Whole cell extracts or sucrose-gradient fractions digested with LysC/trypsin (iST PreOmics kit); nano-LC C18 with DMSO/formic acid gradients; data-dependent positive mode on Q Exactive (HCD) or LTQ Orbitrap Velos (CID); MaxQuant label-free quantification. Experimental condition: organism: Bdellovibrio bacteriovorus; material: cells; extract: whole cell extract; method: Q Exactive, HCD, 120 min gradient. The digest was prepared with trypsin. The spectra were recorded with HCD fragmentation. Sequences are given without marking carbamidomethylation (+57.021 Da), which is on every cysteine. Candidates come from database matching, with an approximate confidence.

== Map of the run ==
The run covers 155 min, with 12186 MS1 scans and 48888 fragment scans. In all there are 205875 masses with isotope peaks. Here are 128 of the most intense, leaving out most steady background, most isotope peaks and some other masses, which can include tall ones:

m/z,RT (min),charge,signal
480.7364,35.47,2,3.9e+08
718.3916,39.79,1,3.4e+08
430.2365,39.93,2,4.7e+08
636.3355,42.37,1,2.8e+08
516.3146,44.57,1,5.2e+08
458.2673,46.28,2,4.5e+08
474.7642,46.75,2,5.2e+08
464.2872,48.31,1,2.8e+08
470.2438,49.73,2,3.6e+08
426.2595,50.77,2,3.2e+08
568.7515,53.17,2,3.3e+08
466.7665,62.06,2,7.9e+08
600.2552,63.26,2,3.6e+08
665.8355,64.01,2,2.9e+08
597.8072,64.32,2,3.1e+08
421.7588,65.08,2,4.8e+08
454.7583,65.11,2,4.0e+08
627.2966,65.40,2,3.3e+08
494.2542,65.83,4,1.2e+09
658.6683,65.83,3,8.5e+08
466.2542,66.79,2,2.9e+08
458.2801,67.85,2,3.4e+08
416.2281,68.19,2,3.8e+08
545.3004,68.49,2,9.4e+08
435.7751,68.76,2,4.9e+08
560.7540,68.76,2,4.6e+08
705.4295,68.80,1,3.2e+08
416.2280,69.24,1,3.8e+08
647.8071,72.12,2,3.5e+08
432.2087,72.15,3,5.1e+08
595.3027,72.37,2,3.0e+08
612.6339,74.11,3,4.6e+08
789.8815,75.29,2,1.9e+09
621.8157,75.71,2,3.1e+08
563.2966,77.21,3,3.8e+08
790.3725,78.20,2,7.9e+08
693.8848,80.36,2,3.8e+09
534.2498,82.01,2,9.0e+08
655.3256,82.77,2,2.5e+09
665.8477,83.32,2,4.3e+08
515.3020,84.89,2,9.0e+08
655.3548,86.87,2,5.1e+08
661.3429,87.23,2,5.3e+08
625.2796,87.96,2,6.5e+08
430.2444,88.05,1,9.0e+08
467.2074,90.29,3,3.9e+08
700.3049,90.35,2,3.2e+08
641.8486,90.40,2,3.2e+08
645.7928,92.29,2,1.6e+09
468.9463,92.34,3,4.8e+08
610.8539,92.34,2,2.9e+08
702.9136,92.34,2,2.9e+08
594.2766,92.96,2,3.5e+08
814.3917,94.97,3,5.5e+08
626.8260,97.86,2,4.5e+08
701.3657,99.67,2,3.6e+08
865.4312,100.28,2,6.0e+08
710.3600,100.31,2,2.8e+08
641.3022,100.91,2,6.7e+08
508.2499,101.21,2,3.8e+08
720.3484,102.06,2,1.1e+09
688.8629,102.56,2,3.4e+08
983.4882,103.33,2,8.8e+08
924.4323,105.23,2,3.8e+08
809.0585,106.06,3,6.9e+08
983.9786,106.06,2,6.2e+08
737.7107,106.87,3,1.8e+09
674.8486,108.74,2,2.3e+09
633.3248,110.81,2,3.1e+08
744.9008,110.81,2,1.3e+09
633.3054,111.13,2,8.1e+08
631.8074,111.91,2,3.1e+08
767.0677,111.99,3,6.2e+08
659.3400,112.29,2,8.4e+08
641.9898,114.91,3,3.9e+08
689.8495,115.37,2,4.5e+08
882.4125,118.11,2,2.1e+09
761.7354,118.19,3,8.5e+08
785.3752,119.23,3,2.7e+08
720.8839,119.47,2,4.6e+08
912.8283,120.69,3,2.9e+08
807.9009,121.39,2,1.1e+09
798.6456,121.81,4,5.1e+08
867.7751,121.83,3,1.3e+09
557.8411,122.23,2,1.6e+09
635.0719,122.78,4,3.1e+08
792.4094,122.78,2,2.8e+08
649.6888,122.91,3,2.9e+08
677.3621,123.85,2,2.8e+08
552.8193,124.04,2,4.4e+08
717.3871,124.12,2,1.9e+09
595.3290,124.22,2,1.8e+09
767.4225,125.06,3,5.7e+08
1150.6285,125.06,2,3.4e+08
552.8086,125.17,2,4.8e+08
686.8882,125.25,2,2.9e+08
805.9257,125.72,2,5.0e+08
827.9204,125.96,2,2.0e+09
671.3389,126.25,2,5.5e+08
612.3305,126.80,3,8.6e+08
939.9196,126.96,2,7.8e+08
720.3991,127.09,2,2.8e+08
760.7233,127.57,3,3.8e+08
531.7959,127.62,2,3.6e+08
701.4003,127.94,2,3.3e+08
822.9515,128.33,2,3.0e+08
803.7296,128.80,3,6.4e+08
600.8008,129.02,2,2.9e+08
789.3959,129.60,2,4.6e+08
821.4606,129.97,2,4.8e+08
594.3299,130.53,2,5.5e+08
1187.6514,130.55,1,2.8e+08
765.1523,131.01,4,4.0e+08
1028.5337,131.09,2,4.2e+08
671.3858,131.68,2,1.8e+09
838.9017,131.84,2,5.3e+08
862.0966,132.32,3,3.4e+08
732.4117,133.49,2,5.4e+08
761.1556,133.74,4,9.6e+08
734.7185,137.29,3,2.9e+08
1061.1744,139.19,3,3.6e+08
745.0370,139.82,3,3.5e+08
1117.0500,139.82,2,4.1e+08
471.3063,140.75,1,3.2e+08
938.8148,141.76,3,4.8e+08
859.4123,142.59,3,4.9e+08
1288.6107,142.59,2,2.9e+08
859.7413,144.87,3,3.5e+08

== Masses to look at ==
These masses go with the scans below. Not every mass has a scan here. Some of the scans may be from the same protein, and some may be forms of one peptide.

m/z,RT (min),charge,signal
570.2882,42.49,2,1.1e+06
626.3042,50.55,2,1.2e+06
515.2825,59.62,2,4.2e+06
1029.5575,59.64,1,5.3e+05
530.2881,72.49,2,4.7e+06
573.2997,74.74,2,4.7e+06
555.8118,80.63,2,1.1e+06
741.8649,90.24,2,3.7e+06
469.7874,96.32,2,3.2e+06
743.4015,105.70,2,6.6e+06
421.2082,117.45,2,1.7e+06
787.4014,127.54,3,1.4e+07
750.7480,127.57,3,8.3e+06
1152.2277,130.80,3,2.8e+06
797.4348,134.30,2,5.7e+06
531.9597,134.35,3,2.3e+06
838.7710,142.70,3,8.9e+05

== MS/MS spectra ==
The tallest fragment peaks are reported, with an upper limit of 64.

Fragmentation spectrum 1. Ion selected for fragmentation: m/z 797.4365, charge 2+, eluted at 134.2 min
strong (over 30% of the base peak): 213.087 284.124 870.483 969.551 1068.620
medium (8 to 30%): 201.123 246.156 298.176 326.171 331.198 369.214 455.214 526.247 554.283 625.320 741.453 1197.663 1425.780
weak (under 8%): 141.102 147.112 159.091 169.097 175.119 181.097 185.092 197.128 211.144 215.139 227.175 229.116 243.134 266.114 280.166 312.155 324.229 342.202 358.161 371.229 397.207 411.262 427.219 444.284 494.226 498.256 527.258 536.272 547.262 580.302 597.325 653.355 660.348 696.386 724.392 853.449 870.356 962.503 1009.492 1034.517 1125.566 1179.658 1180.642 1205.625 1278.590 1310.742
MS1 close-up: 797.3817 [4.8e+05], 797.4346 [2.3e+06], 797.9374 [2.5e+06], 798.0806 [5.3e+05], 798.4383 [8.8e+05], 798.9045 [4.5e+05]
Leading candidate: APDIEVVPLIWDAR
Certainty: 99%
Lower-ranked matches: nothing close
From: UgpQ protein (ugpQ, Q6MJG0)
Interpreted peaks:
870.483	y7
969.551	y8
284.124	b3
1068.620	y9
213.087	internal-PD
246.156	y2
1197.663	y10
369.214	a4
455.214	internal-PDIE
625.320	b6
326.171	internal-PDI
526.247	b5
1425.780	y12
554.283	internal-PDIEV
201.123	internal-DI-CO
397.207	b4
1310.742	y11
169.097	b2
597.325	a6
141.102	a2
175.119	y1
229.116	internal-DI
547.262	y4
498.256	a5
1179.658	y10-H2O
243.134	internal-IE
653.355	internal-PDIEVV
211.144	internal-PL
660.348	y5
358.161	internal-DIE
724.392	b7
159.091	W immonium
324.229	internal-PLI
342.202	internal-IEV
185.092	internal-PD-CO
853.449	y7-NH3
215.139	internal-IE-CO
1180.642	y10-NH3
197.128	internal-VP
227.175	internal-LI
266.114	b3-H2O

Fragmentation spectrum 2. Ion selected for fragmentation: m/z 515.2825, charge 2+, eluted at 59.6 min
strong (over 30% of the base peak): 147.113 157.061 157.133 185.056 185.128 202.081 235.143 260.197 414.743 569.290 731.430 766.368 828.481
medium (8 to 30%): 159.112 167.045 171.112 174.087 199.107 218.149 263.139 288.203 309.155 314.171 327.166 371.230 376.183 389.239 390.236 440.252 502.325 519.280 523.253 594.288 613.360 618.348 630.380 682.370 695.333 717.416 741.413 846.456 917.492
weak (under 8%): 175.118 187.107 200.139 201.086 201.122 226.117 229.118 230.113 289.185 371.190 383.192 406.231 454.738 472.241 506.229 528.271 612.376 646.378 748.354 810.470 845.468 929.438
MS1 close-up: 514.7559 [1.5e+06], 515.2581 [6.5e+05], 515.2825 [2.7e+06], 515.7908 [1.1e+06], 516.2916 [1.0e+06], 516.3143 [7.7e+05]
Leading candidate: SNPTQIEIK
Certainty: 99%
Lower-ranked matches: nothing close
From: ABC transporter ATP-binding protein (ssuB, Q6MJM5)
Interpreted peaks:
828.481	y7
414.743	y7 2+
202.081	b2
731.430	y6
260.197	y2
569.290	internal-PTQIE
185.056	b2-NH3
147.113	y1
630.380	y5
327.166	internal-PTQ
502.325	y4
389.239	y3
309.155	internal-PTQ-H2O
440.252	internal-PTQI
171.112	internal-PT-CO
371.230	y3-H2O
613.360	y5-NH3
199.107	internal-PT
174.087	a2
371.190	internal-QIE
472.241	internal-TQIE
810.470	y7-H2O
406.231	y7-NH3 2+
612.376	y5-H2O
230.113	internal-TQ
Probable co-eluting peptide: VYATAFNDK (2+), giving b2 263.139, y3 376.183, y4 523.253, y5 594.288, y6 695.333, y7 766.368, y8 929.438

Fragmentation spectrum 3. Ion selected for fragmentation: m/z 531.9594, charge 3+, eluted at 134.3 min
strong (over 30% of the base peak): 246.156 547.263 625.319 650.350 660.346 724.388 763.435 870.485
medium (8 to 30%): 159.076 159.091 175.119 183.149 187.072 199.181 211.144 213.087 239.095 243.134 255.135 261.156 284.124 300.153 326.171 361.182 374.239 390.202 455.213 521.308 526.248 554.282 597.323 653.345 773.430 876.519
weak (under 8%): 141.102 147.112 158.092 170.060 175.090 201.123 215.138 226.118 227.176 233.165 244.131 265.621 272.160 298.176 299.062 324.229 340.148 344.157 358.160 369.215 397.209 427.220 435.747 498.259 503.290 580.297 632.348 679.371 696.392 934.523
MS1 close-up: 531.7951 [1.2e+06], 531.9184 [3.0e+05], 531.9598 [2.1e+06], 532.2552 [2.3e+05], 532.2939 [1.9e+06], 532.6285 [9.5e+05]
Same neutral mass as scan 1, in a different charge state and at about the same time. Recurring here: that scan's b5, b6, b7, y1, y2, y4, y5 and y7.
Leading candidate: APDIEVVPLIWDAR
Certainty: 99%
Lower-ranked matches: nothing close
From: UgpQ protein (ugpQ, Q6MJG0)
Interpreted peaks:
246.156	y2
547.263	y4
660.346	y5
870.485	y7
625.319	b6
724.388	b7
773.430	y6
455.213	internal-PDIE
526.248	b5
159.076	internal-DA-CO
183.149	internal-PL-CO
211.144	internal-PL
361.182	y3
187.072	internal-DA
213.087	internal-PD
554.282	internal-PDIEV
326.171	internal-PDI
597.323	a6
199.181	internal-LI-CO
175.119	y1
284.124	b3
243.134	internal-IE
159.091	W immonium
696.392	a7
227.176	internal-LI
397.209	b4
435.747	y7 2+
265.621	y4-NH3 2+
369.215	a4
358.160	internal-DIE
934.523	b9
158.092	y1-NH3
141.102	a2
215.138	internal-IE-CO
324.229	internal-PLI
340.148	internal-DIE-H2O
344.157	y3-NH3
498.259	a5

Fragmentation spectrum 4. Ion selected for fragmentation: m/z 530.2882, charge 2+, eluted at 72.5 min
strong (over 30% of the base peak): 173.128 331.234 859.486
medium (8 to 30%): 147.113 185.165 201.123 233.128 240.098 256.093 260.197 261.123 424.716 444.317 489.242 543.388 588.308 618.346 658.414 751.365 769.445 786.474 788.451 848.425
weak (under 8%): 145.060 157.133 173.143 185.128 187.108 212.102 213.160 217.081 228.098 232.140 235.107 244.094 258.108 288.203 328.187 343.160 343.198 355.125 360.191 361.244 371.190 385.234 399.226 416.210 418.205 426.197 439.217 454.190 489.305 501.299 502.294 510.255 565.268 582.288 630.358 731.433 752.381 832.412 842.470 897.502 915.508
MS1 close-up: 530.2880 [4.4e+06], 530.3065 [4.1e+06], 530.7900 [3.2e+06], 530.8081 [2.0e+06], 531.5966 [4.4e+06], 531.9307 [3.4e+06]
Leading candidate: GSEQDVIALK
Certainty: 99%
Lower-ranked matches: nothing close
From: ABC transporter ATP-binding protein (ssuB, Q6MJM5)
Interpreted peaks:
331.234	y3
658.414	y6
147.113	y1
444.317	y4
260.197	y2
786.474	y7
769.445	y7-NH3
256.093	b3-H2O
543.388	y5
145.060	b2
399.226	internal-DVIA
915.508	y8
328.187	internal-DVI
897.502	y8-H2O
343.160	internal-QDV

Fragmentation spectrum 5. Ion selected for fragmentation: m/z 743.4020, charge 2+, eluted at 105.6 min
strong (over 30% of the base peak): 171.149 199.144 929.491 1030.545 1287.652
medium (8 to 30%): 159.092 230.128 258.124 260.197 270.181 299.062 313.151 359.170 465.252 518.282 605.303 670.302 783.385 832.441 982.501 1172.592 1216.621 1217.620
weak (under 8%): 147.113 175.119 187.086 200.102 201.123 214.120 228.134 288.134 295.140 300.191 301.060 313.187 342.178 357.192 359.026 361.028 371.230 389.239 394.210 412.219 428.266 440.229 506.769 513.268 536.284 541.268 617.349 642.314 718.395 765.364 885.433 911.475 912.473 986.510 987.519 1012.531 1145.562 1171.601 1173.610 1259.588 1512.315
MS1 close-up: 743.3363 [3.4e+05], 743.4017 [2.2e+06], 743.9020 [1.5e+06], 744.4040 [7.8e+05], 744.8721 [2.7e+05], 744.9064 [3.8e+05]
Leading candidate: VVAWTPNTVEELK
Certainty: 99%
Lower-ranked matches: nothing close
From: UgpQ protein (ugpQ, Q6MJG0)
Interpreted peaks:
929.491	y8
199.144	b2
171.149	a2
1030.545	y9
1287.652	y11
159.092	W immonium
270.181	b3
1217.620	y10 iso1
258.124	internal-AW
1216.621	y10
518.282	y4
670.302	internal-PNTVEE
465.252	y8 2+
313.151	internal-TPN
230.128	internal-AW-CO
359.170	internal-AWT
832.441	y7
260.197	y2
718.395	y6
147.113	y1
295.140	internal-TPN-H2O
617.349	y5
506.769	y9-H2O 2+
912.473	y8-NH3
371.230	y3-H2O
357.192	internal-VAW
288.134	internal-WT
201.123	internal-TV
389.239	y3
412.219	internal-PNTV
1012.531	y9-H2O
911.475	y8-H2O

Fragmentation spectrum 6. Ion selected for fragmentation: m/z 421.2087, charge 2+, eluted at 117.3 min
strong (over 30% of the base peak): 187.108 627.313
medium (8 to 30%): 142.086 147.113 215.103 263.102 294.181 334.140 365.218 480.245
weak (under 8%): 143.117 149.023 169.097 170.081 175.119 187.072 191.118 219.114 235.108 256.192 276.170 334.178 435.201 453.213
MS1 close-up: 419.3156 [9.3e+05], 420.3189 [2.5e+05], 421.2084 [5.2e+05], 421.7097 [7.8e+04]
Leading candidate: DVFDAFK
Certainty: 99%
Lower-ranked matches: nothing close
From: UgpQ protein (ugpQ, Q6MJG0)
Interpreted peaks:
187.108	a2
627.313	y5
334.140	internal-FDA
294.181	y2
263.102	internal-FD
365.218	y3
480.245	y4
147.113	y1
215.103	b2
235.108	internal-FD-CO
191.118	internal-AF-CO
276.170	y2-H2O
334.178	a3
187.072	internal-DA
219.114	internal-AF

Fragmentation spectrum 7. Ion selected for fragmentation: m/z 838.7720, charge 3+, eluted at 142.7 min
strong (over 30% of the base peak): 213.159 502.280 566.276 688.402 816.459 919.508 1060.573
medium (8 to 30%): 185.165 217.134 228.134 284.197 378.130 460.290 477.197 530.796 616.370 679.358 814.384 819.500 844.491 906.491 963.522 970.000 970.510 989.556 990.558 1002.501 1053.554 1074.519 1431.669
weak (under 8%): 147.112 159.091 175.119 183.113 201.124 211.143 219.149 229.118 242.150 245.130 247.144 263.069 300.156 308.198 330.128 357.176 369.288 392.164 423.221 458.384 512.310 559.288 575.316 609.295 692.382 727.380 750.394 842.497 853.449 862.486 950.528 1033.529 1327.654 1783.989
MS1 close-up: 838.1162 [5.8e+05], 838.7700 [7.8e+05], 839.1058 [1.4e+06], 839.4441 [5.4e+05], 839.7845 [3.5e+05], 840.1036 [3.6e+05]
Leading candidate: VLALDPPIMLM[Oxidation]DEPFGALDALTR
Certainty: 90%
Lower-ranked matches: VLALDPPIM[Oxidation]LMDEPFGALDALTR (10%)
The site of the modification is ambiguous.
From: ABC transporter ATP-binding protein (ssuB, Q6MJM5)
Interpreted peaks, taking the likeliest candidate:
1060.573	y10
816.459	y8
213.159	b2
688.402	y6
284.197	b3
460.290	y4
185.165	a2
963.522	y9
530.796	y10 2+
819.500	b8
300.156	internal-ALD
308.198	internal-PPI
950.528	b9
242.150	internal-GAL
357.176	internal-GALD
512.310	b5
175.119	y1
575.316	y5
Probable co-eluting peptide: VFDDFFNLLPFM[Oxidation]R (2+), giving b2 247.144, b4 477.197, y4 566.276, y5 679.358, y7 906.491, y8 1053.554

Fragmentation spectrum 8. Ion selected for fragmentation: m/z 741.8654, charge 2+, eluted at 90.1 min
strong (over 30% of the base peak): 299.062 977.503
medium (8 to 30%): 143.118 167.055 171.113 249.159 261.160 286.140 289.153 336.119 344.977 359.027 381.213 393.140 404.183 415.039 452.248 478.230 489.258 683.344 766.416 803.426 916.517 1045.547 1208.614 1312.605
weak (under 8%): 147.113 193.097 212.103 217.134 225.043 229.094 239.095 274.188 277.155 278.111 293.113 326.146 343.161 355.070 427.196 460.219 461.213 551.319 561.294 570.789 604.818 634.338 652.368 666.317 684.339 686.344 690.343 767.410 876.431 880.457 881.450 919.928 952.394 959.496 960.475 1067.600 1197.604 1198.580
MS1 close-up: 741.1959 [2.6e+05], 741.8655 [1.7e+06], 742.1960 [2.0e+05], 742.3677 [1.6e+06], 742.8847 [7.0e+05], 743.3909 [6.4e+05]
Leading candidate: GIDGYPNNTVASFK
Certainty: 99%
Lower-ranked matches: nothing close
From: UgpQ protein (ugpQ, Q6MJG0)
Interpreted peaks:
977.503	y9
143.118	a2
489.258	y9 2+
452.248	y4
171.113	b2
1312.605	y12
381.213	y3
766.416	y7
336.119	internal-DGY
286.140	b3
880.457	y8
147.113	y1
960.475	y9-NH3
1197.604	y11
326.146	internal-PNN
212.103	internal-PN
959.496	y9-H2O
427.196	internal-PNNT
277.155	y2-NH3
652.368	y6
570.789	y10 2+
551.319	y5
229.094	internal-NN
343.161	b4

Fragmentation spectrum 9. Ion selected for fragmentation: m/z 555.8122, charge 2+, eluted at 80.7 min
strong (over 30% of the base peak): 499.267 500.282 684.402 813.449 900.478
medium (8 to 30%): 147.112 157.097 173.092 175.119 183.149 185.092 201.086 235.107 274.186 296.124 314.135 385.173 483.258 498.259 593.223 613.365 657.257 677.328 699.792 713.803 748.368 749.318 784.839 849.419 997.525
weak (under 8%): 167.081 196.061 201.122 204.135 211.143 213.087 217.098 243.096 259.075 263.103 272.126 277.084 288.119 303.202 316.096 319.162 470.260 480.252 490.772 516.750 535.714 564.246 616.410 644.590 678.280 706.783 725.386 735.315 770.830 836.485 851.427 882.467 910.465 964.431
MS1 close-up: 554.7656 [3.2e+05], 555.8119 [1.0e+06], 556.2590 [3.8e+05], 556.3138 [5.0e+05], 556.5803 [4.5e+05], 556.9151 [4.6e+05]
Leading candidate: IPSEALPEVR
Certainty: 99%
Lower-ranked matches: nothing close
From: Zn-dependent hydrolase (Bd0901, Q6MPF4)
Interpreted peaks:
900.478	y8
500.282	y4
499.267	y9 2+
684.402	y6
813.449	y7
274.186	y2
997.525	y9
613.365	y5
185.092	internal-PS
175.119	y1
385.173	internal-PSEA
314.135	internal-PSE
498.259	b5
183.149	a2
157.097	internal-PS-CO
483.258	y4-NH3
173.092	internal-EA-CO
201.086	internal-EA
296.124	internal-PSE-H2O
167.081	internal-PS-H2O
882.467	y8-H2O
470.260	a5
211.143	b2
480.252	b5-H2O
288.119	internal-SEA
Probable co-eluting peptide: FDTALNMGDK (2+), giving y1 147.112, b2 263.103, y3 319.162, y5 564.246, y6 677.328, y7 748.368

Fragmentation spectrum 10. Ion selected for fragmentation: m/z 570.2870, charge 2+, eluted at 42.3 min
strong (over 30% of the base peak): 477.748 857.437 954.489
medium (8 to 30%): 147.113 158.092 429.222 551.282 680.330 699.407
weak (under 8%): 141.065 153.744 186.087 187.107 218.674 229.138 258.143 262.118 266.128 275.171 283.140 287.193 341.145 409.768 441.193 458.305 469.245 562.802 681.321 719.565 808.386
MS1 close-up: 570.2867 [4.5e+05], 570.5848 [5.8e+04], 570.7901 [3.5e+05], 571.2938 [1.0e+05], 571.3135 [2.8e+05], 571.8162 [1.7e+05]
Leading candidate: NAPPDQIEQK
Certainty: 90%
Lower-ranked matches: nothing close
From: ABC transporter ATP-binding protein (ssuB, Q6MJM5)
Interpreted peaks:
477.748	y8 2+
857.437	y7
954.489	y8
158.092	a2
429.222	y7 2+
680.330	internal-PPDQIE
147.113	y1
551.282	internal-PPDQI
283.140	b3
275.171	y2
341.145	internal-PDQ
186.087	b2
258.143	y2-NH3

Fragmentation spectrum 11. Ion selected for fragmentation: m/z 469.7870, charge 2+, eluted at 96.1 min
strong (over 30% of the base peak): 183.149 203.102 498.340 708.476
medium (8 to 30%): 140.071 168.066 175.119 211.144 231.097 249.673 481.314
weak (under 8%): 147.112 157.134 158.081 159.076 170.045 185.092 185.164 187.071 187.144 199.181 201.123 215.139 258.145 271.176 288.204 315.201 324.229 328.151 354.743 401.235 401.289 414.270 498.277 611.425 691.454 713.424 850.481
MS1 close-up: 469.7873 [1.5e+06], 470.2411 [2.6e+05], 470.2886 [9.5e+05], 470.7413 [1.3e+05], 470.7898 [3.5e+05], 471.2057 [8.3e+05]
Leading candidate: TEPIPLLR
Certainty: 99%
Lower-ranked matches: nothing close
From: UgpQ protein (ugpQ, Q6MJG0)
Interpreted peaks:
498.340	y4
708.476	y6
183.149	internal-PI-CO
203.102	a2
231.097	b2
211.144	internal-PI
481.314	y4-NH3
175.119	y1
249.673	y4 2+
611.425	y5
354.743	y6 2+
401.289	y3
271.176	y2-NH3
324.229	internal-IPL
691.454	y6-NH3
288.204	y2
328.151	b3

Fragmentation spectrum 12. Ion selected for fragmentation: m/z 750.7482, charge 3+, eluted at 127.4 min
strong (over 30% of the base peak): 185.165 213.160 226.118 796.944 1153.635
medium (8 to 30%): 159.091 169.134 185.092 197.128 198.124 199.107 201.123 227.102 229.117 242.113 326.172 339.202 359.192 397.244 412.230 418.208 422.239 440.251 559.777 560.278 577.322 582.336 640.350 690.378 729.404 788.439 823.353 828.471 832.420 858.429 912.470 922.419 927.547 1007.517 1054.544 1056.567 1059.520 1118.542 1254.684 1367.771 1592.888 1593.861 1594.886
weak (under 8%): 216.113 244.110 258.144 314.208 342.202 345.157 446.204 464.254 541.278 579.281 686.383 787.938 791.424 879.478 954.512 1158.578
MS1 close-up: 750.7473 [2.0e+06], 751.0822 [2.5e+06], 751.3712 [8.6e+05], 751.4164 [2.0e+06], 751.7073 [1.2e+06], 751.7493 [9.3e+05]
Leading candidate: LVTTGWPQLTPEVVFGLHQK
Certainty: 99%
Lower-ranked matches: nothing close
From: UgpQ protein (ugpQ, Q6MJG0)
Interpreted peaks:
1153.635	y10
185.165	a2
226.118	internal-PQ
796.944	y14 2+
213.160	b2
1254.684	y11
729.404	y6
440.251	internal-PQLT
159.091	W immonium
339.202	internal-PQL
1367.771	y12
582.336	y5
828.471	y7
412.230	y3
227.102	internal-PE
1592.888	y14
927.547	y8
201.123	internal-VT
640.350	b6-H2O
229.117	internal-EV
577.322	y10 2+
326.172	internal-PEV
788.439	y14-H2O 2+ iso1
199.107	internal-TP
397.244	b4-H2O
359.192	internal-VTTG
198.124	internal-PQ-CO
446.204	internal-TTGW
216.113	internal-GW-CO
345.157	internal-TGW
258.144	y2-NH3
314.208	b3
787.938	y14-H2O 2+
244.110	internal-GW

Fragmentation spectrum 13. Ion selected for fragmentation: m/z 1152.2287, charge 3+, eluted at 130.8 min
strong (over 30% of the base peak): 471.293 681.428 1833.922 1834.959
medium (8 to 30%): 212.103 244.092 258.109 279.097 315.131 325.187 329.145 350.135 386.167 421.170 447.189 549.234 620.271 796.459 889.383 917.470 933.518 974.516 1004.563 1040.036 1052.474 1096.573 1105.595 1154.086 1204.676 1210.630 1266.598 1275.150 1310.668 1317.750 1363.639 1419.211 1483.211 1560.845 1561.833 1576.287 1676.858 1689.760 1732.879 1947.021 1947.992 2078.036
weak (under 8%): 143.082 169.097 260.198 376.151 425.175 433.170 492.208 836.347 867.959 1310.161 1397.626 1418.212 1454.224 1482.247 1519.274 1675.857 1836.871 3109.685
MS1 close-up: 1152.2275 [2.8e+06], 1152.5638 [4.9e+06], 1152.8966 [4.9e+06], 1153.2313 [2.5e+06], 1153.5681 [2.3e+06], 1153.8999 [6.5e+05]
Leading candidate: AAYDAGADTAELDLMITGDDQIVTAHDPIPNIK
Certainty: 99%
Lower-ranked matches: nothing close
From: UgpQ protein (ugpQ, Q6MJG0)
Interpreted peaks:
471.293	y4
681.428	y6
1833.922	y17
421.170	b4
279.097	internal-YD
1105.595	y10
350.135	internal-AYD
1204.676	y11
1732.879	y16
796.459	y7
1004.563	y9
315.131	internal-DAGA
933.518	y8
212.103	internal-PN
325.187	internal-IPN
917.470	y17 2+
2078.036	y19
244.092	internal-DQ
1560.845	y14
620.271	b7
1947.021	y18
889.383	b10-H2O
1676.858	y15 iso1
1317.750	y12
549.234	b6
1310.668	y24 2+ iso1
425.175	internal-TAHD
143.082	b2
492.208	b5
260.198	y2
836.347	b9
1675.857	y15
1482.247	y28 2+
1418.212	y26 2+
1310.161	y24 2+

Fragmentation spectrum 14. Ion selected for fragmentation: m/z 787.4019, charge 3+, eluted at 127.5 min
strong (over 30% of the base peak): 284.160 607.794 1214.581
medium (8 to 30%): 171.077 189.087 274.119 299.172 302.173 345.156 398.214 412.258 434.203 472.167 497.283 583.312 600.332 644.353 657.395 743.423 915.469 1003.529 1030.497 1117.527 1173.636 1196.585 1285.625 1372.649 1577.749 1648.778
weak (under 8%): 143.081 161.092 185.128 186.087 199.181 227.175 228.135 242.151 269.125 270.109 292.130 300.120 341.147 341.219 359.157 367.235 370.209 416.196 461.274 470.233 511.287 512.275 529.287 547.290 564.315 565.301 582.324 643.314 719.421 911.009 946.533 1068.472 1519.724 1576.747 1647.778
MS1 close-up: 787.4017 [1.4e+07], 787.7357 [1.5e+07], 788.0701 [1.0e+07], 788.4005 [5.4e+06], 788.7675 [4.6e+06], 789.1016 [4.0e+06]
Leading candidate: STLLNAIAGFSAPSDGDVFVGGHK
Certainty: 99%
Lower-ranked matches: nothing close
From: ABC transporter ATP-binding protein (ssuB, Q6MJM5)
Interpreted peaks:
1214.581	y12
607.794	y12 2+
284.160	b3-H2O
398.214	y4
1117.527	y11
915.469	y9
299.172	internal-LNA
302.173	b3
644.353	y6
1372.649	y14
743.423	y7
497.283	y5
1285.625	y13
274.119	internal-GFS-H2O
189.087	b2
1030.497	y10
472.167	internal-PSDGD
1648.778	y17 iso1
171.077	b2-H2O
600.332	b6
1577.749	y16 iso1
583.312	b6-NH3
412.258	internal-LLNA
1647.778	y17
186.087	internal-NA
643.314	y13 2+
161.092	a2
228.135	internal-LN
512.275	b5-NH3
1576.747	y16
292.130	internal-GFS
511.287	b5-H2O
199.181	internal-LL-CO
300.120	internal-PSD
370.209	internal-NAIA
185.128	internal-AI
227.175	internal-LL
341.219	internal-LLN
582.324	b6-H2O
1519.724	y15
242.151	internal-IAG

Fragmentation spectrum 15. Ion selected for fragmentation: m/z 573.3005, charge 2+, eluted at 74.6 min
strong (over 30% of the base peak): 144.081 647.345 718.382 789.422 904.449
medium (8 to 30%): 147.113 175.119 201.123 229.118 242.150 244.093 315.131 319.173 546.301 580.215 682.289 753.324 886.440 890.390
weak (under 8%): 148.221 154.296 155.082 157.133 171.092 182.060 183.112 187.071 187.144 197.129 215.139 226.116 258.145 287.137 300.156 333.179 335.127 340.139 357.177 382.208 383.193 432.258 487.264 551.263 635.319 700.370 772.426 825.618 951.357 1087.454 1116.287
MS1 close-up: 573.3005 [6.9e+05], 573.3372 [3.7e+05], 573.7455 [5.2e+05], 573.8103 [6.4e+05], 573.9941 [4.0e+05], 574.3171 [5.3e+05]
Leading candidate: GALDAATNLGSR
Certainty: 99%
Lower-ranked matches: nothing close
From: UgpQ protein (ugpQ, Q6MJG0)
Interpreted peaks:
904.449	y9
718.382	y7
647.345	y6
789.422	y8
319.173	y3
229.118	internal-LD
201.123	internal-LD-CO
546.301	y5
886.440	y9-H2O
242.150	b3
175.119	y1
357.177	b4
300.156	internal-ALD
287.137	internal-ATN
700.370	y7-H2O
187.071	internal-DA
432.258	y4
258.145	internal-LGS

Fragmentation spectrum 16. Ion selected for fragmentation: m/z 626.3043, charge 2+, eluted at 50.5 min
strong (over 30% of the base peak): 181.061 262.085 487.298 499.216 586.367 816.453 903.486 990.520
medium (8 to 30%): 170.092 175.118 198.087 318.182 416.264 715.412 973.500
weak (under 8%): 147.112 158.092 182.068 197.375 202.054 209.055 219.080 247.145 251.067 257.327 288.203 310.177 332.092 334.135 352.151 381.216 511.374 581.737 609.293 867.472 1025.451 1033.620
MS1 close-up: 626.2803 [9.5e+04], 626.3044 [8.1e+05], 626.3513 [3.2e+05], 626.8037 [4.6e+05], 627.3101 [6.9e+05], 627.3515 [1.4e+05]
Leading candidate: NM[Oxidation]SSTEVAQIR
Certainty: 99%
Lower-ranked matches: nothing close
From: UgpQ protein (ugpQ, Q6MJG0)
Interpreted peaks:
990.520	y9
903.486	y8
262.085	b2
586.367	y5
487.298	y4
816.453	y7
715.412	y6
416.264	y3
973.500	y9-NH3
175.118	y1
198.087	b2-CH4SO
288.203	y2
158.092	y1-NH3
332.092	b3-NH3

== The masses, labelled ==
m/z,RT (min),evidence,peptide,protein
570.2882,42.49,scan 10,NAPPDQIEQK,ssuB
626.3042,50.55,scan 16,NM[Oxidation]SSTEVAQIR,ugpQ
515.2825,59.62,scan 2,SNPTQIEIK,ssuB
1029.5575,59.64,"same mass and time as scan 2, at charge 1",SNPTQIEIK,ssuB
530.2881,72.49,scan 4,GSEQDVIALK,ssuB
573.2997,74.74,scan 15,GALDAATNLGSR,ugpQ
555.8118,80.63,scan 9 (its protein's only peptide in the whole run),IPSEALPEVR,Zn-dependent hydrolase (Q6MPF4) (rests on one peptide)
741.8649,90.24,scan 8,GIDGYPNNTVASFK,ugpQ
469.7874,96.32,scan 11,TEPIPLLR,ugpQ
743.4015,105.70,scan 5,VVAWTPNTVEELK,ugpQ
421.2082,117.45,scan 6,DVFDAFK,ugpQ
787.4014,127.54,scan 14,STLLNAIAGFSAPSDGDVFVGGHK,ssuB
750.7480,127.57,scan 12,LVTTGWPQLTPEVVFGLHQK,ugpQ
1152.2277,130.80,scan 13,AAYDAGADTAELDLMITGDDQIVTAHDPIPNIK,ugpQ
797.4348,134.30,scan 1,APDIEVVPLIWDAR,ugpQ
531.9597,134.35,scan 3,APDIEVVPLIWDAR,ugpQ
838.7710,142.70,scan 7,VLALDPPIMLM[Oxidation]DEPFGALDALTR (site uncertain),ssuB

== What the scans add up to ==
- Scans 1, 3, 5, 6, 8, 11, 12, 13, 15 and 16: 9 peptides of UgpQ protein (ugpQ, Q6MJG0). These scans cover residues 59-105, 123-133, 144-158, 224-269 and 273-285 of its 312 residues.
- Scans 2, 4, 7, 10 and 14: 5 peptides of ABC transporter ATP-binding protein (ssuB, Q6MJM5). These scans cover residues 2-10, 18-27, 50-73, 108-117 and 151-173 of its 266 residues.